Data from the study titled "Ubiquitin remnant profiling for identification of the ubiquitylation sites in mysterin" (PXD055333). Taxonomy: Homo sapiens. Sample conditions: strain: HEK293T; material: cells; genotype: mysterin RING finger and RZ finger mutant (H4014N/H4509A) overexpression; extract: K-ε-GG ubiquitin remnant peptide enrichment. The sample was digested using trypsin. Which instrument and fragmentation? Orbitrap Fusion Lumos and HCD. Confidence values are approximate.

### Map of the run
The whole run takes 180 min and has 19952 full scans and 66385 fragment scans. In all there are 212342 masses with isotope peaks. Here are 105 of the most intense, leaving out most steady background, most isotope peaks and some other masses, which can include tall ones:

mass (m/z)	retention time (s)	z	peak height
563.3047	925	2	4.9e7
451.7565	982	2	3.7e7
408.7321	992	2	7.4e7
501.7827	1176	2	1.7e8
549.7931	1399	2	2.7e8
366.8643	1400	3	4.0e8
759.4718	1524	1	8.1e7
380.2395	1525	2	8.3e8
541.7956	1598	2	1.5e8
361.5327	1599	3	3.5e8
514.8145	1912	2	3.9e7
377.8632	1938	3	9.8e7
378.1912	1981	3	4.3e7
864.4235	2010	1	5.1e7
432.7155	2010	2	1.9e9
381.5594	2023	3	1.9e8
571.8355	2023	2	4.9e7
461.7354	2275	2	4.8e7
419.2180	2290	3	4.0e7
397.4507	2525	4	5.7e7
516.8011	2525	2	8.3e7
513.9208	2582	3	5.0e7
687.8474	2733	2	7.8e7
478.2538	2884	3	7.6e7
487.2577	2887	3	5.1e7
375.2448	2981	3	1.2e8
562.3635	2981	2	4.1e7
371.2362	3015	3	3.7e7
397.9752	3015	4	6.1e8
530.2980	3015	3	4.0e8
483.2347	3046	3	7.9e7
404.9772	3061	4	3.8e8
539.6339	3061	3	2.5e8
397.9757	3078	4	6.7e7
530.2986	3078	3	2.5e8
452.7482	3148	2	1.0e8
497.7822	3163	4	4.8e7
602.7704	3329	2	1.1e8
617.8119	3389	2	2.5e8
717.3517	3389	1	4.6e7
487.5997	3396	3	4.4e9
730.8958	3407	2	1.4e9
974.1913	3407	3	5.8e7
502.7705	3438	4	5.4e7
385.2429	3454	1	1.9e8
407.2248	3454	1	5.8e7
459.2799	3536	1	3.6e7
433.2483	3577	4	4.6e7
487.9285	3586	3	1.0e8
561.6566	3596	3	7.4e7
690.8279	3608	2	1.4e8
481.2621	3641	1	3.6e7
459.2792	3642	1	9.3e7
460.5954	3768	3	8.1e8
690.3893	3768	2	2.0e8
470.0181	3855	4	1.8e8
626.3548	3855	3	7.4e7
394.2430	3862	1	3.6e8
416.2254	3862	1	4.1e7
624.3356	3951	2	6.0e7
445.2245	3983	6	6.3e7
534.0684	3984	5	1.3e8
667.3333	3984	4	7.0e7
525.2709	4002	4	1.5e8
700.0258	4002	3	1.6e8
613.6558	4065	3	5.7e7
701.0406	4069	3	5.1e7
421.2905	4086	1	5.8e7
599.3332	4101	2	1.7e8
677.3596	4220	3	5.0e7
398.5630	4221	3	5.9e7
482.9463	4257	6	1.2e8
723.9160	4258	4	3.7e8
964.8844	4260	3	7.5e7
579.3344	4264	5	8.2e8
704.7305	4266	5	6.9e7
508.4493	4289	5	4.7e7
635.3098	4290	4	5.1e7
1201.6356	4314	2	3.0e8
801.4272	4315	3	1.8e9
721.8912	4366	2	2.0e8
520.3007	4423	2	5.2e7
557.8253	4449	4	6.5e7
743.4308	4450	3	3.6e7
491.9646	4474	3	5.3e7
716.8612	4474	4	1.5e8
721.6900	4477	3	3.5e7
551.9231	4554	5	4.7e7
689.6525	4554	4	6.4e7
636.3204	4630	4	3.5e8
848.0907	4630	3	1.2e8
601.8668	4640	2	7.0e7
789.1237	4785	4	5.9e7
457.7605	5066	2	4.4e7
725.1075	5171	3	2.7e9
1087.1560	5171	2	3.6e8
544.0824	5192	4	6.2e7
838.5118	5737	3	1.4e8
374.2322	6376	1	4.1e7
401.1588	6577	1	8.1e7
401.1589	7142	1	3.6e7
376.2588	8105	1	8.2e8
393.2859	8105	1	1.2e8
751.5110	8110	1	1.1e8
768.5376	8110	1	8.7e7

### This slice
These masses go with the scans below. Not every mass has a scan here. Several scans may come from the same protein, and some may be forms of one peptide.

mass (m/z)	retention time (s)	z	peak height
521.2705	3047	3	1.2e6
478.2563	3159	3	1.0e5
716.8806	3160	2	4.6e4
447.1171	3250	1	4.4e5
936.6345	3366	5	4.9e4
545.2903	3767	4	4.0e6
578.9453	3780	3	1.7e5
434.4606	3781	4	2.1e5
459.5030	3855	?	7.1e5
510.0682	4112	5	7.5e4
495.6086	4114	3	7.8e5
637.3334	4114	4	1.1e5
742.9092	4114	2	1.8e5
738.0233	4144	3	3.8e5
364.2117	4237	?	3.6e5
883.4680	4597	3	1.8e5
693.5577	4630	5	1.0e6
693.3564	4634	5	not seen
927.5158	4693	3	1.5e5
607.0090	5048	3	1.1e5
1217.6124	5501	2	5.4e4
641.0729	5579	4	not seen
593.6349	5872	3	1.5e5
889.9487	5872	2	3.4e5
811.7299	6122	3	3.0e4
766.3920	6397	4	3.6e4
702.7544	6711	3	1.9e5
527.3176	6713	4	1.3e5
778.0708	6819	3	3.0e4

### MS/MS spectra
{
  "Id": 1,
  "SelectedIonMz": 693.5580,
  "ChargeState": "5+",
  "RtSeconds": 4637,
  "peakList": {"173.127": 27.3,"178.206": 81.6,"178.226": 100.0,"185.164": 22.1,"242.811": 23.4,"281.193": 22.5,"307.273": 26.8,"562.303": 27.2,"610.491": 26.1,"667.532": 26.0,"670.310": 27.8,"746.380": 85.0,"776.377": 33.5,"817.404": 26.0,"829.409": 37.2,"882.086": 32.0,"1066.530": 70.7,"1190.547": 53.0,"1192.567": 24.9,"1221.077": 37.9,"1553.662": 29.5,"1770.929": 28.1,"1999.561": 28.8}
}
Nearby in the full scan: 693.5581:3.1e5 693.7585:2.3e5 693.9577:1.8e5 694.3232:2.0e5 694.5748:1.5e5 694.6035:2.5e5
Annotated peaks: 185.164 a2 | 562.303 y5 | 746.380 y7 | 1190.547 y11 | 1192.567 y21++ | 1221.077 y22++
Peptide call: VLKEPVNLEGDDTSLIHGK(gg)IPSEMPSPNFGK as its M+1 isotope
ID confidence: 35%
Close rivals: VLK(gg)EPVNLEGDDTSLIHGKIPSEMPSPNFGK as its M+1 isotope [25%]
Too few site-determining ions to place the modification firmly.

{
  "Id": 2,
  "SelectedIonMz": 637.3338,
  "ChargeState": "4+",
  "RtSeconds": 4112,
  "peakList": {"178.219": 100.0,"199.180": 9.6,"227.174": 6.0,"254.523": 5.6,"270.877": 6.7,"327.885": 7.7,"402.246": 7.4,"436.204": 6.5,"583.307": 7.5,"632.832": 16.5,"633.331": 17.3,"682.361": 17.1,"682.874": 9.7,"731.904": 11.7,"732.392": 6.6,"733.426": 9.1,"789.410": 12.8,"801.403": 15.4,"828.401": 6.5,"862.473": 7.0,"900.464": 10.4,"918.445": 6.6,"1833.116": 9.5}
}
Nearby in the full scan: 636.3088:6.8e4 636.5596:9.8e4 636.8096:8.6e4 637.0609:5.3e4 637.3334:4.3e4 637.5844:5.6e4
Annotated peaks: 402.246 y4 | 583.307 y10++ | 632.832 y11++ | 633.331 b10-NH3++ | 682.361 y12++ | 731.904 y13++ | 789.410 y14++ | 801.403 y7 | 900.464 y8
Peptide call: QEILENK(gg)DVVVQHVHFDGLGR
ID confidence: 90%

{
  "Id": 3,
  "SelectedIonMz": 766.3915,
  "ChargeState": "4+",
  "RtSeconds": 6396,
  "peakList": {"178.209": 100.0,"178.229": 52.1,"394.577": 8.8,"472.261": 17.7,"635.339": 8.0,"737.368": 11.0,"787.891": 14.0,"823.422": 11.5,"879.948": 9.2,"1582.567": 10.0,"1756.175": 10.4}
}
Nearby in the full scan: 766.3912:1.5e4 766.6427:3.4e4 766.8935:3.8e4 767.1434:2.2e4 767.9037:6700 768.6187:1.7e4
Annotated peaks: 472.261 y4 | 737.368 y12++ | 787.891 y13++ | 823.422 y14++ | 879.948 y15++
Peptide call: ADIWSFGITAIELATGAAPYHK(gg)YPPMK
ID confidence: 60%

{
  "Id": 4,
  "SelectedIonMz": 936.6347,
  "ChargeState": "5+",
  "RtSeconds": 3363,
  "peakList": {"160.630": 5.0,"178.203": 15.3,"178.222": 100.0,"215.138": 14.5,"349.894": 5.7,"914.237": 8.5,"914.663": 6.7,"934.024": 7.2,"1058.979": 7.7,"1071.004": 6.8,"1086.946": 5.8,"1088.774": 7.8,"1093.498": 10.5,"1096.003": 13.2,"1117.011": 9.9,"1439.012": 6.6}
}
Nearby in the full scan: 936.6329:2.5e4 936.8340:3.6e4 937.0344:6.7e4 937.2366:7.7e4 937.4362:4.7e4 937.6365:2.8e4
Annotated peaks: no ion series assigned
Peptide call: none found

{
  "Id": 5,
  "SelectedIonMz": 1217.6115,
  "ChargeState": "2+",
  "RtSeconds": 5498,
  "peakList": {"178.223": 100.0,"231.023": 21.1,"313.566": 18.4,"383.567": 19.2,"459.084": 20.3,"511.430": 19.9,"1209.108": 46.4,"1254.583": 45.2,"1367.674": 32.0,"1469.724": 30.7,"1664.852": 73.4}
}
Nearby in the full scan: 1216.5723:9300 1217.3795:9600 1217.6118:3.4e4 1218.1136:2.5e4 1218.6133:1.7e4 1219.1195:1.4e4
Annotated peaks: 1209.108 parent-NH3++ | 1254.583 y10 | 1367.674 y11 | 1664.852 y14
Peptide call: QVEGK(gg)NPVTIFSLATNEMWR
ID confidence: 60%

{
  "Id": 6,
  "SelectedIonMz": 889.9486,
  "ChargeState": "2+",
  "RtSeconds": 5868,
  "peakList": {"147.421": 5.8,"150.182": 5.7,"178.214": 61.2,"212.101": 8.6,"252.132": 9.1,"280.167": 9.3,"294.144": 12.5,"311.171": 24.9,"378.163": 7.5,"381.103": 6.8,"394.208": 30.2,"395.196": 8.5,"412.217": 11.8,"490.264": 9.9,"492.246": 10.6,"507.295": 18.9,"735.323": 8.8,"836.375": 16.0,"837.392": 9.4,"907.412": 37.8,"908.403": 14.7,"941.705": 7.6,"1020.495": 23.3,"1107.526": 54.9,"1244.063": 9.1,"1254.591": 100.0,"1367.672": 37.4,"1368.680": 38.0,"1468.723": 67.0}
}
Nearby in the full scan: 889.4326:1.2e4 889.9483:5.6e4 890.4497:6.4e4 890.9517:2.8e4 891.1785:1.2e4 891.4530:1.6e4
Annotated peaks: 212.101 b2 | 294.144 b3-NH3 | 311.171 b3 | 394.208 b4-H2O | 395.196 b4-NH3 | 412.217 b4 | 492.246 y3 | 507.295 b5-H2O | 735.323 y5 | 836.375 y6 | 907.412 y7 | 1020.495 y8 | 1107.526 y9 | 1254.591 y10 | 1367.672 y11 | 1368.680 y11 13C | 1468.723 y12
Peptide call: NPVTIFSLATNEMWR
ID confidence: 99%

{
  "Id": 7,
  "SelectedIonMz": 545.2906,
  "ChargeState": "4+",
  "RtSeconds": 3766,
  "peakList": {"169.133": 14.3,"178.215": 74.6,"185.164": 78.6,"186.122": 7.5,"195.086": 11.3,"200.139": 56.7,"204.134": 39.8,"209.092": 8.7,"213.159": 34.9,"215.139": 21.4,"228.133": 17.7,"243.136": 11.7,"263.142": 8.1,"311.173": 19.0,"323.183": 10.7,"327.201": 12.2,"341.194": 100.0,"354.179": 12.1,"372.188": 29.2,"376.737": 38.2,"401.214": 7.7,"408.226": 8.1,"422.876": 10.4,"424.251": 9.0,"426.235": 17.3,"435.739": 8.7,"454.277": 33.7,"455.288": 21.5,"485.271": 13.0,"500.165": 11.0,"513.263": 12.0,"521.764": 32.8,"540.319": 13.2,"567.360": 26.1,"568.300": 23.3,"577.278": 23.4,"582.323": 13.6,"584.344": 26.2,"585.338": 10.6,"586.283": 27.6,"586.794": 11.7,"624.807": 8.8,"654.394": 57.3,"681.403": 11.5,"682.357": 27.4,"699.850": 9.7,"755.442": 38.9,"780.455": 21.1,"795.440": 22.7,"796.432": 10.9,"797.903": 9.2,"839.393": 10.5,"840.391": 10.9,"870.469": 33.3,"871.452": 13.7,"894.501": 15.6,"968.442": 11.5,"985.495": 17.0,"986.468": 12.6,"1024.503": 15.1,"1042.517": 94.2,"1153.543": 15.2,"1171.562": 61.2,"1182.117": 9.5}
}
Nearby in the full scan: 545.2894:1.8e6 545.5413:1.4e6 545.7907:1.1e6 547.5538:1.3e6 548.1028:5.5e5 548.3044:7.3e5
Annotated peaks: 185.164 a2 | 186.122 y2-H2O | 195.086 HG internal | 200.139 NL-CO internal | 204.134 y2 | 213.159 b2 | 215.139 LE-CO internal | 228.133 NL internal | 243.136 LE internal | 311.173 PVN internal | 323.183 y3-H2O | 327.201 VNL internal | 341.194 y3 | 354.179 K(gg)E-H2O internal | 372.188 K(gg)E internal | 435.739 y8++ | 454.277 y4 | 485.271 LK(gg)E internal | 521.764 y10++ | 567.360 y5 | 577.278 y11-H2O++ | 582.323 LK(gg)EP internal | 584.344 b4 | 586.283 y11++ | 654.394 y6 | 681.403 b5 | 699.850 y13++ | 755.442 y7 | 780.455 b6 | 797.903 y15++ | 870.469 y8 | 894.501 b7 | 985.495 y9 | 1024.503 y10-H2O | 1042.517 y10 | 1153.543 y11-H2O | 1171.562 y11
Peptide call: VLK(gg)EPVNLEGDDTSLIHGK
ID confidence: 99%

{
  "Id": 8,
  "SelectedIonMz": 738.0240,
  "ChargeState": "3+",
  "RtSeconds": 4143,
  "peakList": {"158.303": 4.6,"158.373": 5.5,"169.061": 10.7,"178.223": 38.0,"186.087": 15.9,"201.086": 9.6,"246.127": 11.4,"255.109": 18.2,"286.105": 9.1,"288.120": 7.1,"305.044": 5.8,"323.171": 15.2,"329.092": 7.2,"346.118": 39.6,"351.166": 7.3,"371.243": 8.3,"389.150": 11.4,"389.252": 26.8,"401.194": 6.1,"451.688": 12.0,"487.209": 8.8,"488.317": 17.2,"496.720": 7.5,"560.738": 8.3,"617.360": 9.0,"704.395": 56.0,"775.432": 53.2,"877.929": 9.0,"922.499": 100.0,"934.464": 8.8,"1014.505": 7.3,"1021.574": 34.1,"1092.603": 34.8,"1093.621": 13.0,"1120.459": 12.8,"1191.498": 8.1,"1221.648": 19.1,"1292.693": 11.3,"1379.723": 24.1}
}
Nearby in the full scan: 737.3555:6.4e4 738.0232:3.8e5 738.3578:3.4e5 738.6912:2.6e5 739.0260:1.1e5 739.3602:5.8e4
Annotated peaks: 169.061 b2-NH3 | 186.087 b2 | 201.086 AE internal | 288.120 SAE internal | 329.092 b3-NH3 | 346.118 b3 | 371.243 y2-H2O | 389.150 C(cam)ID internal | 389.252 y2 | 488.317 y3 | 617.360 y4 | 704.395 y5 | 775.432 y6 | 922.499 y7 | 1021.574 y8 | 1092.603 y9 | 1120.459 b11 | 1191.498 b12 | 1221.648 y10 | 1292.693 y11 | 1379.723 y12
Peptide call: ANC(cam)IDSTASAEAVFASEVK(gg)K
ID confidence: 99%

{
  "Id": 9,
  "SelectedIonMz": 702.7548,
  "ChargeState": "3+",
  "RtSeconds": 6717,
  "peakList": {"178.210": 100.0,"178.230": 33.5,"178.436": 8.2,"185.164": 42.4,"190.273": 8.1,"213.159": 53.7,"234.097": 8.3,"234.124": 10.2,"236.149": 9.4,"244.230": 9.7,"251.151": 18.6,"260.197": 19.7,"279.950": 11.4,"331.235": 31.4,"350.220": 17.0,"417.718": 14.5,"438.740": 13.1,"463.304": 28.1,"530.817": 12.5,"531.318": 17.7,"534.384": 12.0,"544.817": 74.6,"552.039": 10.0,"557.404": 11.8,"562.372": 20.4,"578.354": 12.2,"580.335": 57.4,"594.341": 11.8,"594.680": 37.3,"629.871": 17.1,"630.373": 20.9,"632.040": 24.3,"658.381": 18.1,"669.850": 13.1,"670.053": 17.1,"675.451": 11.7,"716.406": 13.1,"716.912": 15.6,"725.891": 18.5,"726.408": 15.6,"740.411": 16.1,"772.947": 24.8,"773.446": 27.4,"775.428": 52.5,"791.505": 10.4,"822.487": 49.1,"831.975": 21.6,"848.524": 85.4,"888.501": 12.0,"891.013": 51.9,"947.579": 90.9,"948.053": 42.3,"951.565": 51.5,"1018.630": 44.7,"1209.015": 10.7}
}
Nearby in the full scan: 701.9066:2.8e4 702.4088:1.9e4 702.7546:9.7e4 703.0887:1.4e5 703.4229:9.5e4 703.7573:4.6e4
Annotated peaks: 185.164 a2 | 213.159 b2 | 251.151 LH internal | 260.197 y2 | 331.235 y3 | 350.220 LHV internal | 463.304 b4 | 544.817 b9++ | 557.404 y5 | 562.372 b5 | 578.354 y11++ | 580.335 b10++ | 594.341 y16+++ | 629.871 b11++ | 630.373 b11++ 13C | 632.040 y17+++ | 658.381 b12++ | 675.451 b6 | 716.406 y13++ | 716.912 y13++ 13C | 772.947 y14++ | 773.446 y14++ 13C | 775.428 b14++ | 791.505 y7 | 822.487 y15++ | 831.975 b15++ | 848.524 y8 | 891.013 y16++ | 951.565 b8 | 1018.630 y10
Peptide call: VLLHVLFEHAVGYALLALK
ID confidence: 99%

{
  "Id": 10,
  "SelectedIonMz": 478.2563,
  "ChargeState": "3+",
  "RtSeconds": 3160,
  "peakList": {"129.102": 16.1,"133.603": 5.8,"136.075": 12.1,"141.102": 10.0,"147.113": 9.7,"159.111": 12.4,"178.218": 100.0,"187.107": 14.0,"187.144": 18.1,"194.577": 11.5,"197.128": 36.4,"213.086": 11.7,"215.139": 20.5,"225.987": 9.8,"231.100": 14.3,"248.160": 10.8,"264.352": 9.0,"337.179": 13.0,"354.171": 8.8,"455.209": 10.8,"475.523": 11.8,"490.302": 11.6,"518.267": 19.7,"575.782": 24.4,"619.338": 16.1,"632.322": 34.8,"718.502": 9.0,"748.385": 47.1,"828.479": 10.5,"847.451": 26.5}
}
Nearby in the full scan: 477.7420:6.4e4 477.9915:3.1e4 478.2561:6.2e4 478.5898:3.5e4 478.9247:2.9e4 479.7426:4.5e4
Annotated peaks: 129.102 y1-H2O | 147.113 y1 | 215.139 a2 | 248.160 y2 | 354.171 b3-H2O | 455.209 b4-H2O | 490.302 y3 | 619.338 y4 | 748.385 y5 | 847.451 y6
Peptide call: EIETLVEEK(gg)TK
ID confidence: 99%

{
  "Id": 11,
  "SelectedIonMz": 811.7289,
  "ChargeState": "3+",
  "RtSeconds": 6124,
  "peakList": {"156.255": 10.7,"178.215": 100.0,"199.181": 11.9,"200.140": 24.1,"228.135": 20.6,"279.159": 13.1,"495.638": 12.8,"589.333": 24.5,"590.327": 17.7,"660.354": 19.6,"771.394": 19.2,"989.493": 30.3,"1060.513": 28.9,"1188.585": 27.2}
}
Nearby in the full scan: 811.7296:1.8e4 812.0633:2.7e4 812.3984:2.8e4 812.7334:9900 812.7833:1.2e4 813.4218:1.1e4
Annotated peaks: 200.140 a2 | 228.135 b2 | 589.333 y5 | 989.493 y9 | 1060.513 y10 | 1188.585 y11
Peptide call: NLDVMK(gg)EAMVQAEEAAAEITR
ID confidence: 90%

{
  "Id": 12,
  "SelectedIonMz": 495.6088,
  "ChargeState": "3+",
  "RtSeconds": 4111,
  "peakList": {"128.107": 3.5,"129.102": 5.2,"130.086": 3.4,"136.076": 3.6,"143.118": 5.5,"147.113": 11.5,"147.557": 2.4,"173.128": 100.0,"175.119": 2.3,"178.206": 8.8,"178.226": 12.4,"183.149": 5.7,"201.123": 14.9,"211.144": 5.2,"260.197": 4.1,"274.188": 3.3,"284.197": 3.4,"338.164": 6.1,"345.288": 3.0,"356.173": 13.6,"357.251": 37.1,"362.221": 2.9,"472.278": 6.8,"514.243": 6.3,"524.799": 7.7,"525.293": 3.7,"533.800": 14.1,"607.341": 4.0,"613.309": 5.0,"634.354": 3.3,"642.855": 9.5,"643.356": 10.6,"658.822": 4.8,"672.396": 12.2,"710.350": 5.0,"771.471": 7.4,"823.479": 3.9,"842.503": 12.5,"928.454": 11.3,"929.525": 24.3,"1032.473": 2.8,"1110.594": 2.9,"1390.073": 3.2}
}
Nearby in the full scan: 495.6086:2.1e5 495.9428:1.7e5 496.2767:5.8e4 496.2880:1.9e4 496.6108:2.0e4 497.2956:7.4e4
Annotated peaks: 129.102 y1-H2O | 130.086 y1-NH3 | 147.113 y1 | 173.128 a2 | 183.149 PI-CO internal | 201.123 b2 | 211.144 PI internal | 260.197 y2 | 356.173 AFH internal | 357.251 y3 | 472.278 y4 | 524.799 y10-H2O++ | 525.293 y10-NH3++ | 533.800 y10++ | 607.341 y11++ | 613.309 b12++ | 642.855 y12++ | 643.356 y12++ 13C | 672.396 y6 | 771.471 y7 | 842.503 y8 | 929.525 y9
Peptide call: SIAFHSAVSLDPIK
ID confidence: 99%

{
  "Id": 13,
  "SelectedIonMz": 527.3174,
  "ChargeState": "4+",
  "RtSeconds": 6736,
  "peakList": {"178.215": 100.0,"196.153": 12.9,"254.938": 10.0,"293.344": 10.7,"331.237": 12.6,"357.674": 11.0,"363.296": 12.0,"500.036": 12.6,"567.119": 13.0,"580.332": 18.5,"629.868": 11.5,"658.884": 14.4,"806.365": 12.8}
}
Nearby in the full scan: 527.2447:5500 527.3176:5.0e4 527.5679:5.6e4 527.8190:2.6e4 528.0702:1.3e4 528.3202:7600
Same neutral mass as scan 9, at another charge and at about the same time. Recurring here: that scan's b10++, b11++ and y3.
Annotated peaks: 331.237 y3 | 580.332 b10++ | 629.868 b11++
Peptide call: VLLHVLFEHAVGYALLALK
ID confidence: 60%

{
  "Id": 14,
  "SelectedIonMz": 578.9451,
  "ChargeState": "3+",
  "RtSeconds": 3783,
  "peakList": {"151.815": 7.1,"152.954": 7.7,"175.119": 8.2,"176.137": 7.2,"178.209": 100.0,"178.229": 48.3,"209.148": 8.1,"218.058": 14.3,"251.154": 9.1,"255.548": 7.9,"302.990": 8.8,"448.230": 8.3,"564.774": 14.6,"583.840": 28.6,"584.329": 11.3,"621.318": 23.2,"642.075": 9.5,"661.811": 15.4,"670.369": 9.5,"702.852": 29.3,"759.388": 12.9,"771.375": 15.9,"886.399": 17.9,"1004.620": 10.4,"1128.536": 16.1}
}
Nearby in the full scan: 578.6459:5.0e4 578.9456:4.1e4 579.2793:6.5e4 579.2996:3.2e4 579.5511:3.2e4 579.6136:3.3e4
Annotated peaks: 175.119 y1 | 218.058 b2 | 448.230 y3 | 564.774 y7++ | 621.318 y8++ | 702.852 y9++ | 759.388 y10++ | 771.375 y5 | 886.399 y6 | 1128.536 y7
Peptide call: GC(cam)LYLK(gg)DWHLC(cam)R
ID confidence: 99%

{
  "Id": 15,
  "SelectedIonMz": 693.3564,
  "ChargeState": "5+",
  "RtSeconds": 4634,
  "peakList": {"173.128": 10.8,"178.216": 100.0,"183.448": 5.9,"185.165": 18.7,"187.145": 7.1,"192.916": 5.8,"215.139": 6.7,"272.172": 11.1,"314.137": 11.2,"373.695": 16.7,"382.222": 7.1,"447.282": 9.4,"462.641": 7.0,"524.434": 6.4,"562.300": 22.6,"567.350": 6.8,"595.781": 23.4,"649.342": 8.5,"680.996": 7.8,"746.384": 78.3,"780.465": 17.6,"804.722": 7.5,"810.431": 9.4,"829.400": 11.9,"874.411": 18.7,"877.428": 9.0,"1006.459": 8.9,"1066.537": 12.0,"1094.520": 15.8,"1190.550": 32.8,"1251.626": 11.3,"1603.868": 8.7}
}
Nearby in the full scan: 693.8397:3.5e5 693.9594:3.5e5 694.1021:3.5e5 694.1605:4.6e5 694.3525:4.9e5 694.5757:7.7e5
Annotated peaks: 185.165 a2 | 314.137 PSE internal | 373.695 y7++ | 382.222 b7-NH3++ | 447.282 b8++ | 562.300 y5 | 567.350 b5 | 595.781 y11++ | 649.342 y6 | 746.384 y7 | 780.465 b7 | 877.428 y8 | 1006.459 y9 | 1190.550 y11
Peptide call: VLKEPVNLEGDDTSLIHGK(gg)IPSEMPSPNFGK
ID confidence: 85%
Close rivals: VLK(gg)EPVNLEGDDTSLIHGKIPSEMPSPNFGK [5%]
Too few site-determining ions to place the modification firmly.

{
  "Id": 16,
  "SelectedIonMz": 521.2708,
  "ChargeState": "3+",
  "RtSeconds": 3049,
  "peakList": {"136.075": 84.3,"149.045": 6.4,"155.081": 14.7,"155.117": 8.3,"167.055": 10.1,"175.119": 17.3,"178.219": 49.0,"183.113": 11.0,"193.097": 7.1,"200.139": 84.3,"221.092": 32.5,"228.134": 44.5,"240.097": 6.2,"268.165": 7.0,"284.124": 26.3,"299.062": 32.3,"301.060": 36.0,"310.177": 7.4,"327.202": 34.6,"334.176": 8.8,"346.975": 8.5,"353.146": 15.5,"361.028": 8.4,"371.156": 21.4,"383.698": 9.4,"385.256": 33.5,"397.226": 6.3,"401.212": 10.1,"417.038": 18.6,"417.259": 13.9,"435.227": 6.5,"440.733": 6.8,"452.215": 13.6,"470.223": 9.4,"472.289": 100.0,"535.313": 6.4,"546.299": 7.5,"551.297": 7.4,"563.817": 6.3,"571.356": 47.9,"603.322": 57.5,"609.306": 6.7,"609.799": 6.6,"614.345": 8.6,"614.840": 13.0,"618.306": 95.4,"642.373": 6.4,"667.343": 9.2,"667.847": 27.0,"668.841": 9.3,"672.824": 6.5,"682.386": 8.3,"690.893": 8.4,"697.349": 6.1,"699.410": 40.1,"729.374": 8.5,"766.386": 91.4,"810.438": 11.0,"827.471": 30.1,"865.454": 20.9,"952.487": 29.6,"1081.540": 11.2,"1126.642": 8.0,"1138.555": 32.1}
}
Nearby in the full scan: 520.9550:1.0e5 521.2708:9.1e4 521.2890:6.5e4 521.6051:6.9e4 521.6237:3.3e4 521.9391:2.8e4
Annotated peaks: 136.075 Y immonium | 155.081 PG internal | 175.119 y1 | 193.097 YG-CO internal | 200.139 a2 | 221.092 YG internal | 228.134 b2 | 284.124 PGE internal | 310.177 b3-NH3 | 327.202 b3 | 371.156 PGES internal | 383.698 y5++ | 417.259 y2 | 470.223 PGESV internal | 546.299 y3 | 603.322 y4 | 609.306 y10-H2O++ | 609.799 y10-NH3++ | 618.306 y10++ | 667.847 y11++ | 697.349 b7 | 766.386 y5 | 865.454 y6 | 952.487 y7 | 1081.540 y8 | 1138.555 y9
Peptide call: NLVPGESVYGEK(gg)R
ID confidence: 99%

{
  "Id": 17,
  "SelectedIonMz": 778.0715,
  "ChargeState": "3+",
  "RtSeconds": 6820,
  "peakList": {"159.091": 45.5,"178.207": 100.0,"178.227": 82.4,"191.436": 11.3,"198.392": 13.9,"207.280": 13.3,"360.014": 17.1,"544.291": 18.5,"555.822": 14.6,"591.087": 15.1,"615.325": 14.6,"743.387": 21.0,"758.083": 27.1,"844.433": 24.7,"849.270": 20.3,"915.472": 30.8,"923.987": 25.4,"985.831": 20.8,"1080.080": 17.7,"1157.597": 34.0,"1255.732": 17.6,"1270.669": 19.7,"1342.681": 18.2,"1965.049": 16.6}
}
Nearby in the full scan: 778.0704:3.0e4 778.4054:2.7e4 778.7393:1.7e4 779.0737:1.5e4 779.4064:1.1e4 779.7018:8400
Annotated peaks: 159.091 W immonium | 544.291 y4 | 615.325 y5 | 743.387 y7 | 844.433 y8 | 915.472 y9 | 923.987 y18++ | 1157.597 y11 | 1270.669 y12
Peptide call: ADIWSFGITAIELATGAAPYHK
ID confidence: 90%

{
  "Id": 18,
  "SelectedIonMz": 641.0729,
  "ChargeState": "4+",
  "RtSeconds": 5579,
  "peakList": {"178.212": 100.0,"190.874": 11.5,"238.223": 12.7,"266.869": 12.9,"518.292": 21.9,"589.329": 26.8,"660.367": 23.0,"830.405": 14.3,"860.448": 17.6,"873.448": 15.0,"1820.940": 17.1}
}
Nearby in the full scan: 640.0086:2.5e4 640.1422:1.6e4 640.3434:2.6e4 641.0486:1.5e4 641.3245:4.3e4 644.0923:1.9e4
Annotated peaks: 518.292 y4 | 589.329 y5 | 660.367 y6 | 860.448 y8
Peptide call: KNLDVMK(gg)EAMVQAEEAAAEITR
ID confidence: 30%
Close rivals: K(gg)NLDVMKEAMVQAEEAAAEITR [25%]
Too few site-determining ions to place the modification firmly.

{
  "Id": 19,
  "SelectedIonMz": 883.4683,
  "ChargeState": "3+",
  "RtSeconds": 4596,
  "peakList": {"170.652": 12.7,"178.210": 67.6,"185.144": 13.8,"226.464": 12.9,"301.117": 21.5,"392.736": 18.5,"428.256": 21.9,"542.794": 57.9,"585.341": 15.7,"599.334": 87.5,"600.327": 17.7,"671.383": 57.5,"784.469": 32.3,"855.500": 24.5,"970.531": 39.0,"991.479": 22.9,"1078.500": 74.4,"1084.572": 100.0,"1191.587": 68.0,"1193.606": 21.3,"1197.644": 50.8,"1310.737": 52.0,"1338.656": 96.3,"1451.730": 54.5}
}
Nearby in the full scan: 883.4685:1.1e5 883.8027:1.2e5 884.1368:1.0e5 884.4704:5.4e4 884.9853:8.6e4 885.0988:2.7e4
Annotated peaks: 392.736 b7++ | 428.256 b8++ | 542.794 b10++ | 599.334 b11++ | 671.383 b6 | 784.469 b7 | 855.500 b8 | 970.531 b9 | 991.479 y7 | 1078.500 y8 | 1084.572 b10 | 1191.587 y9 | 1197.644 b11 | 1310.737 b12 | 1338.656 y10 | 1451.730 y11
Peptide call: RQATTIIADNIIFLSDQTKEK(gg)E
ID confidence: 65%
Close rivals: RQATTIIADNIIFLSDQTK(gg)EKE [25%]
Too few site-determining ions to place the modification firmly.

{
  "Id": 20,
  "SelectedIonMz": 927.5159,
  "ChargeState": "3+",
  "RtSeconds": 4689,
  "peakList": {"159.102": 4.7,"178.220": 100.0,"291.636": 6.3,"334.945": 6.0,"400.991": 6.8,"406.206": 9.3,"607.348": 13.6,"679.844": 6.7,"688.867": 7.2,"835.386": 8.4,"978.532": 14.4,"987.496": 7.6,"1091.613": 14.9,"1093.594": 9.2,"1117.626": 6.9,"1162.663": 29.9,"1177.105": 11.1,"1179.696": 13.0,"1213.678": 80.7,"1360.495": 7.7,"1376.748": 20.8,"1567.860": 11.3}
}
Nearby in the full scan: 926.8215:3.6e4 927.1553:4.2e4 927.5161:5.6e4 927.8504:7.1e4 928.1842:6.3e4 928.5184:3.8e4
Annotated peaks: 406.206 K(gg)Y internal | 607.348 y12++ | 688.867 y13++ | 978.532 b10 | 1091.613 b11 | 1162.663 b12 | 1213.678 y12 | 1376.748 y13 | 1567.860 b14
Peptide call: LIAHAGSLTNLAK(gg)YPASTVQILGAEK
ID confidence: 60%

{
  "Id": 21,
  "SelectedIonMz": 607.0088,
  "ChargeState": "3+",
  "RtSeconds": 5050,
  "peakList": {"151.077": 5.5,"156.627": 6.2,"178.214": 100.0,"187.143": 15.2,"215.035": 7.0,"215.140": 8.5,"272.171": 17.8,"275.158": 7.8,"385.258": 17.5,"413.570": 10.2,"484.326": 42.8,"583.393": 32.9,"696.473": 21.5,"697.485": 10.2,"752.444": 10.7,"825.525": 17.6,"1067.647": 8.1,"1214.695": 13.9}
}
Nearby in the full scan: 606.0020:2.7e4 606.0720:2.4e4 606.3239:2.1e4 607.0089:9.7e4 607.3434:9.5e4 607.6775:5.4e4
Annotated peaks: 187.143 a2 | 215.140 b2 | 272.171 y2 | 385.258 y3 | 484.326 y4 | 583.393 y5 | 696.473 y6 | 825.525 y7 | 1067.647 y8
Peptide call: ITDFQFK(gg)ELVVLPR
ID confidence: 99%

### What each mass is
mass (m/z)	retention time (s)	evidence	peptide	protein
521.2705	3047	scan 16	NLVPGESVYGEK(gg)R	FBL
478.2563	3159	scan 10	EIETLVEEK(gg)TK	P3H1
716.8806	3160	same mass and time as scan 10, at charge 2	EIETLVEEK(gg)TK	P3H1
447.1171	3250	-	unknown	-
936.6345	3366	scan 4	unknown	-
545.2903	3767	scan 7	VLK(gg)EPVNLEGDDTSLIHGK	SLC6A15
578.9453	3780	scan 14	GC(cam)LYLK(gg)DWHLC(cam)R	JMJD4
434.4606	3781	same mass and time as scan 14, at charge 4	GC(cam)LYLK(gg)DWHLC(cam)R	JMJD4
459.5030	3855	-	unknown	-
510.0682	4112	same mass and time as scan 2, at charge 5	QEILENK(gg)DVVVQHVHFDGLGR	SAMM50
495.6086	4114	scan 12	SIAFHSAVSLDPIK	STRAP
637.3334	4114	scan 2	QEILENK(gg)DVVVQHVHFDGLGR	SAMM50
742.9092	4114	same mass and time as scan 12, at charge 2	SIAFHSAVSLDPIK	STRAP
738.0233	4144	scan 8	ANC(cam)IDSTASAEAVFASEVK(gg)K	FBL
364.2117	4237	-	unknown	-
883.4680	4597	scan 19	RQATTIIADNIIFLSDQTKEK(gg)E (site uncertain)	SSBP1
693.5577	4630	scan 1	VLKEPVNLEGDDTSLIHGK(gg)IPSEMPSPNFGK as its M+1 isotope (only a guess)	SLC6A15, if the peptide is right
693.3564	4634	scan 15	VLKEPVNLEGDDTSLIHGK(gg)IPSEMPSPNFGK (site uncertain)	SLC6A15
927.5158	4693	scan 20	LIAHAGSLTNLAK(gg)YPASTVQILGAEK (uncertain)	NOP56, if the peptide is right
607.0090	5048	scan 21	ITDFQFK(gg)ELVVLPR	MOB2
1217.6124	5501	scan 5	QVEGK(gg)NPVTIFSLATNEMWR (uncertain)	SSBP1, if the peptide is right
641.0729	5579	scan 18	KNLDVMK(gg)EAMVQAEEAAAEITR (only a guess)	NOP56, if the peptide is right
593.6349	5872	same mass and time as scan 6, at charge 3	NPVTIFSLATNEMWR	SSBP1
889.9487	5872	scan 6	NPVTIFSLATNEMWR	SSBP1
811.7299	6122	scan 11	NLDVMK(gg)EAMVQAEEAAAEITR	NOP56
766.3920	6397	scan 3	ADIWSFGITAIELATGAAPYHK(gg)YPPMK (uncertain)	OXSR1, if the peptide is right
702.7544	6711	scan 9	VLLHVLFEHAVGYALLALK	NOP56
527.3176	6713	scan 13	VLLHVLFEHAVGYALLALK (uncertain)	NOP56, if the peptide is right
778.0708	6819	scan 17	ADIWSFGITAIELATGAAPYHK	OXSR1

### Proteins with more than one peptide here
- Scans 6 and 19: 2 peptides of Single-stranded DNA-binding protein, mitochondrial (SSBP1, Q04837). These scans cover residues 52-66 and 127-148 of its 148 residues. Scan 5 may belong here too.
- Scans 7 and 15: 2 peptides of Sodium-dependent neutral amino acid transporter B(0)AT2 (SLC6A15, Q9H2J7). These scans cover residues 662-692 of its 730 residues. Scan 1 may belong here too.
- Scans 8 and 16: 2 peptides of rRNA 2'-O-methyltransferase fibrillarin (FBL, P22087). These scans cover residues 110-122 and 266-285 of its 321 residues.
- Scans 9 and 11: 2 peptides of Nucleolar protein 56 (NOP56, O00567). These scans cover residues 2-20 and 417-437 of its 594 residues. Scans 13, 18 and 20 may belong here too.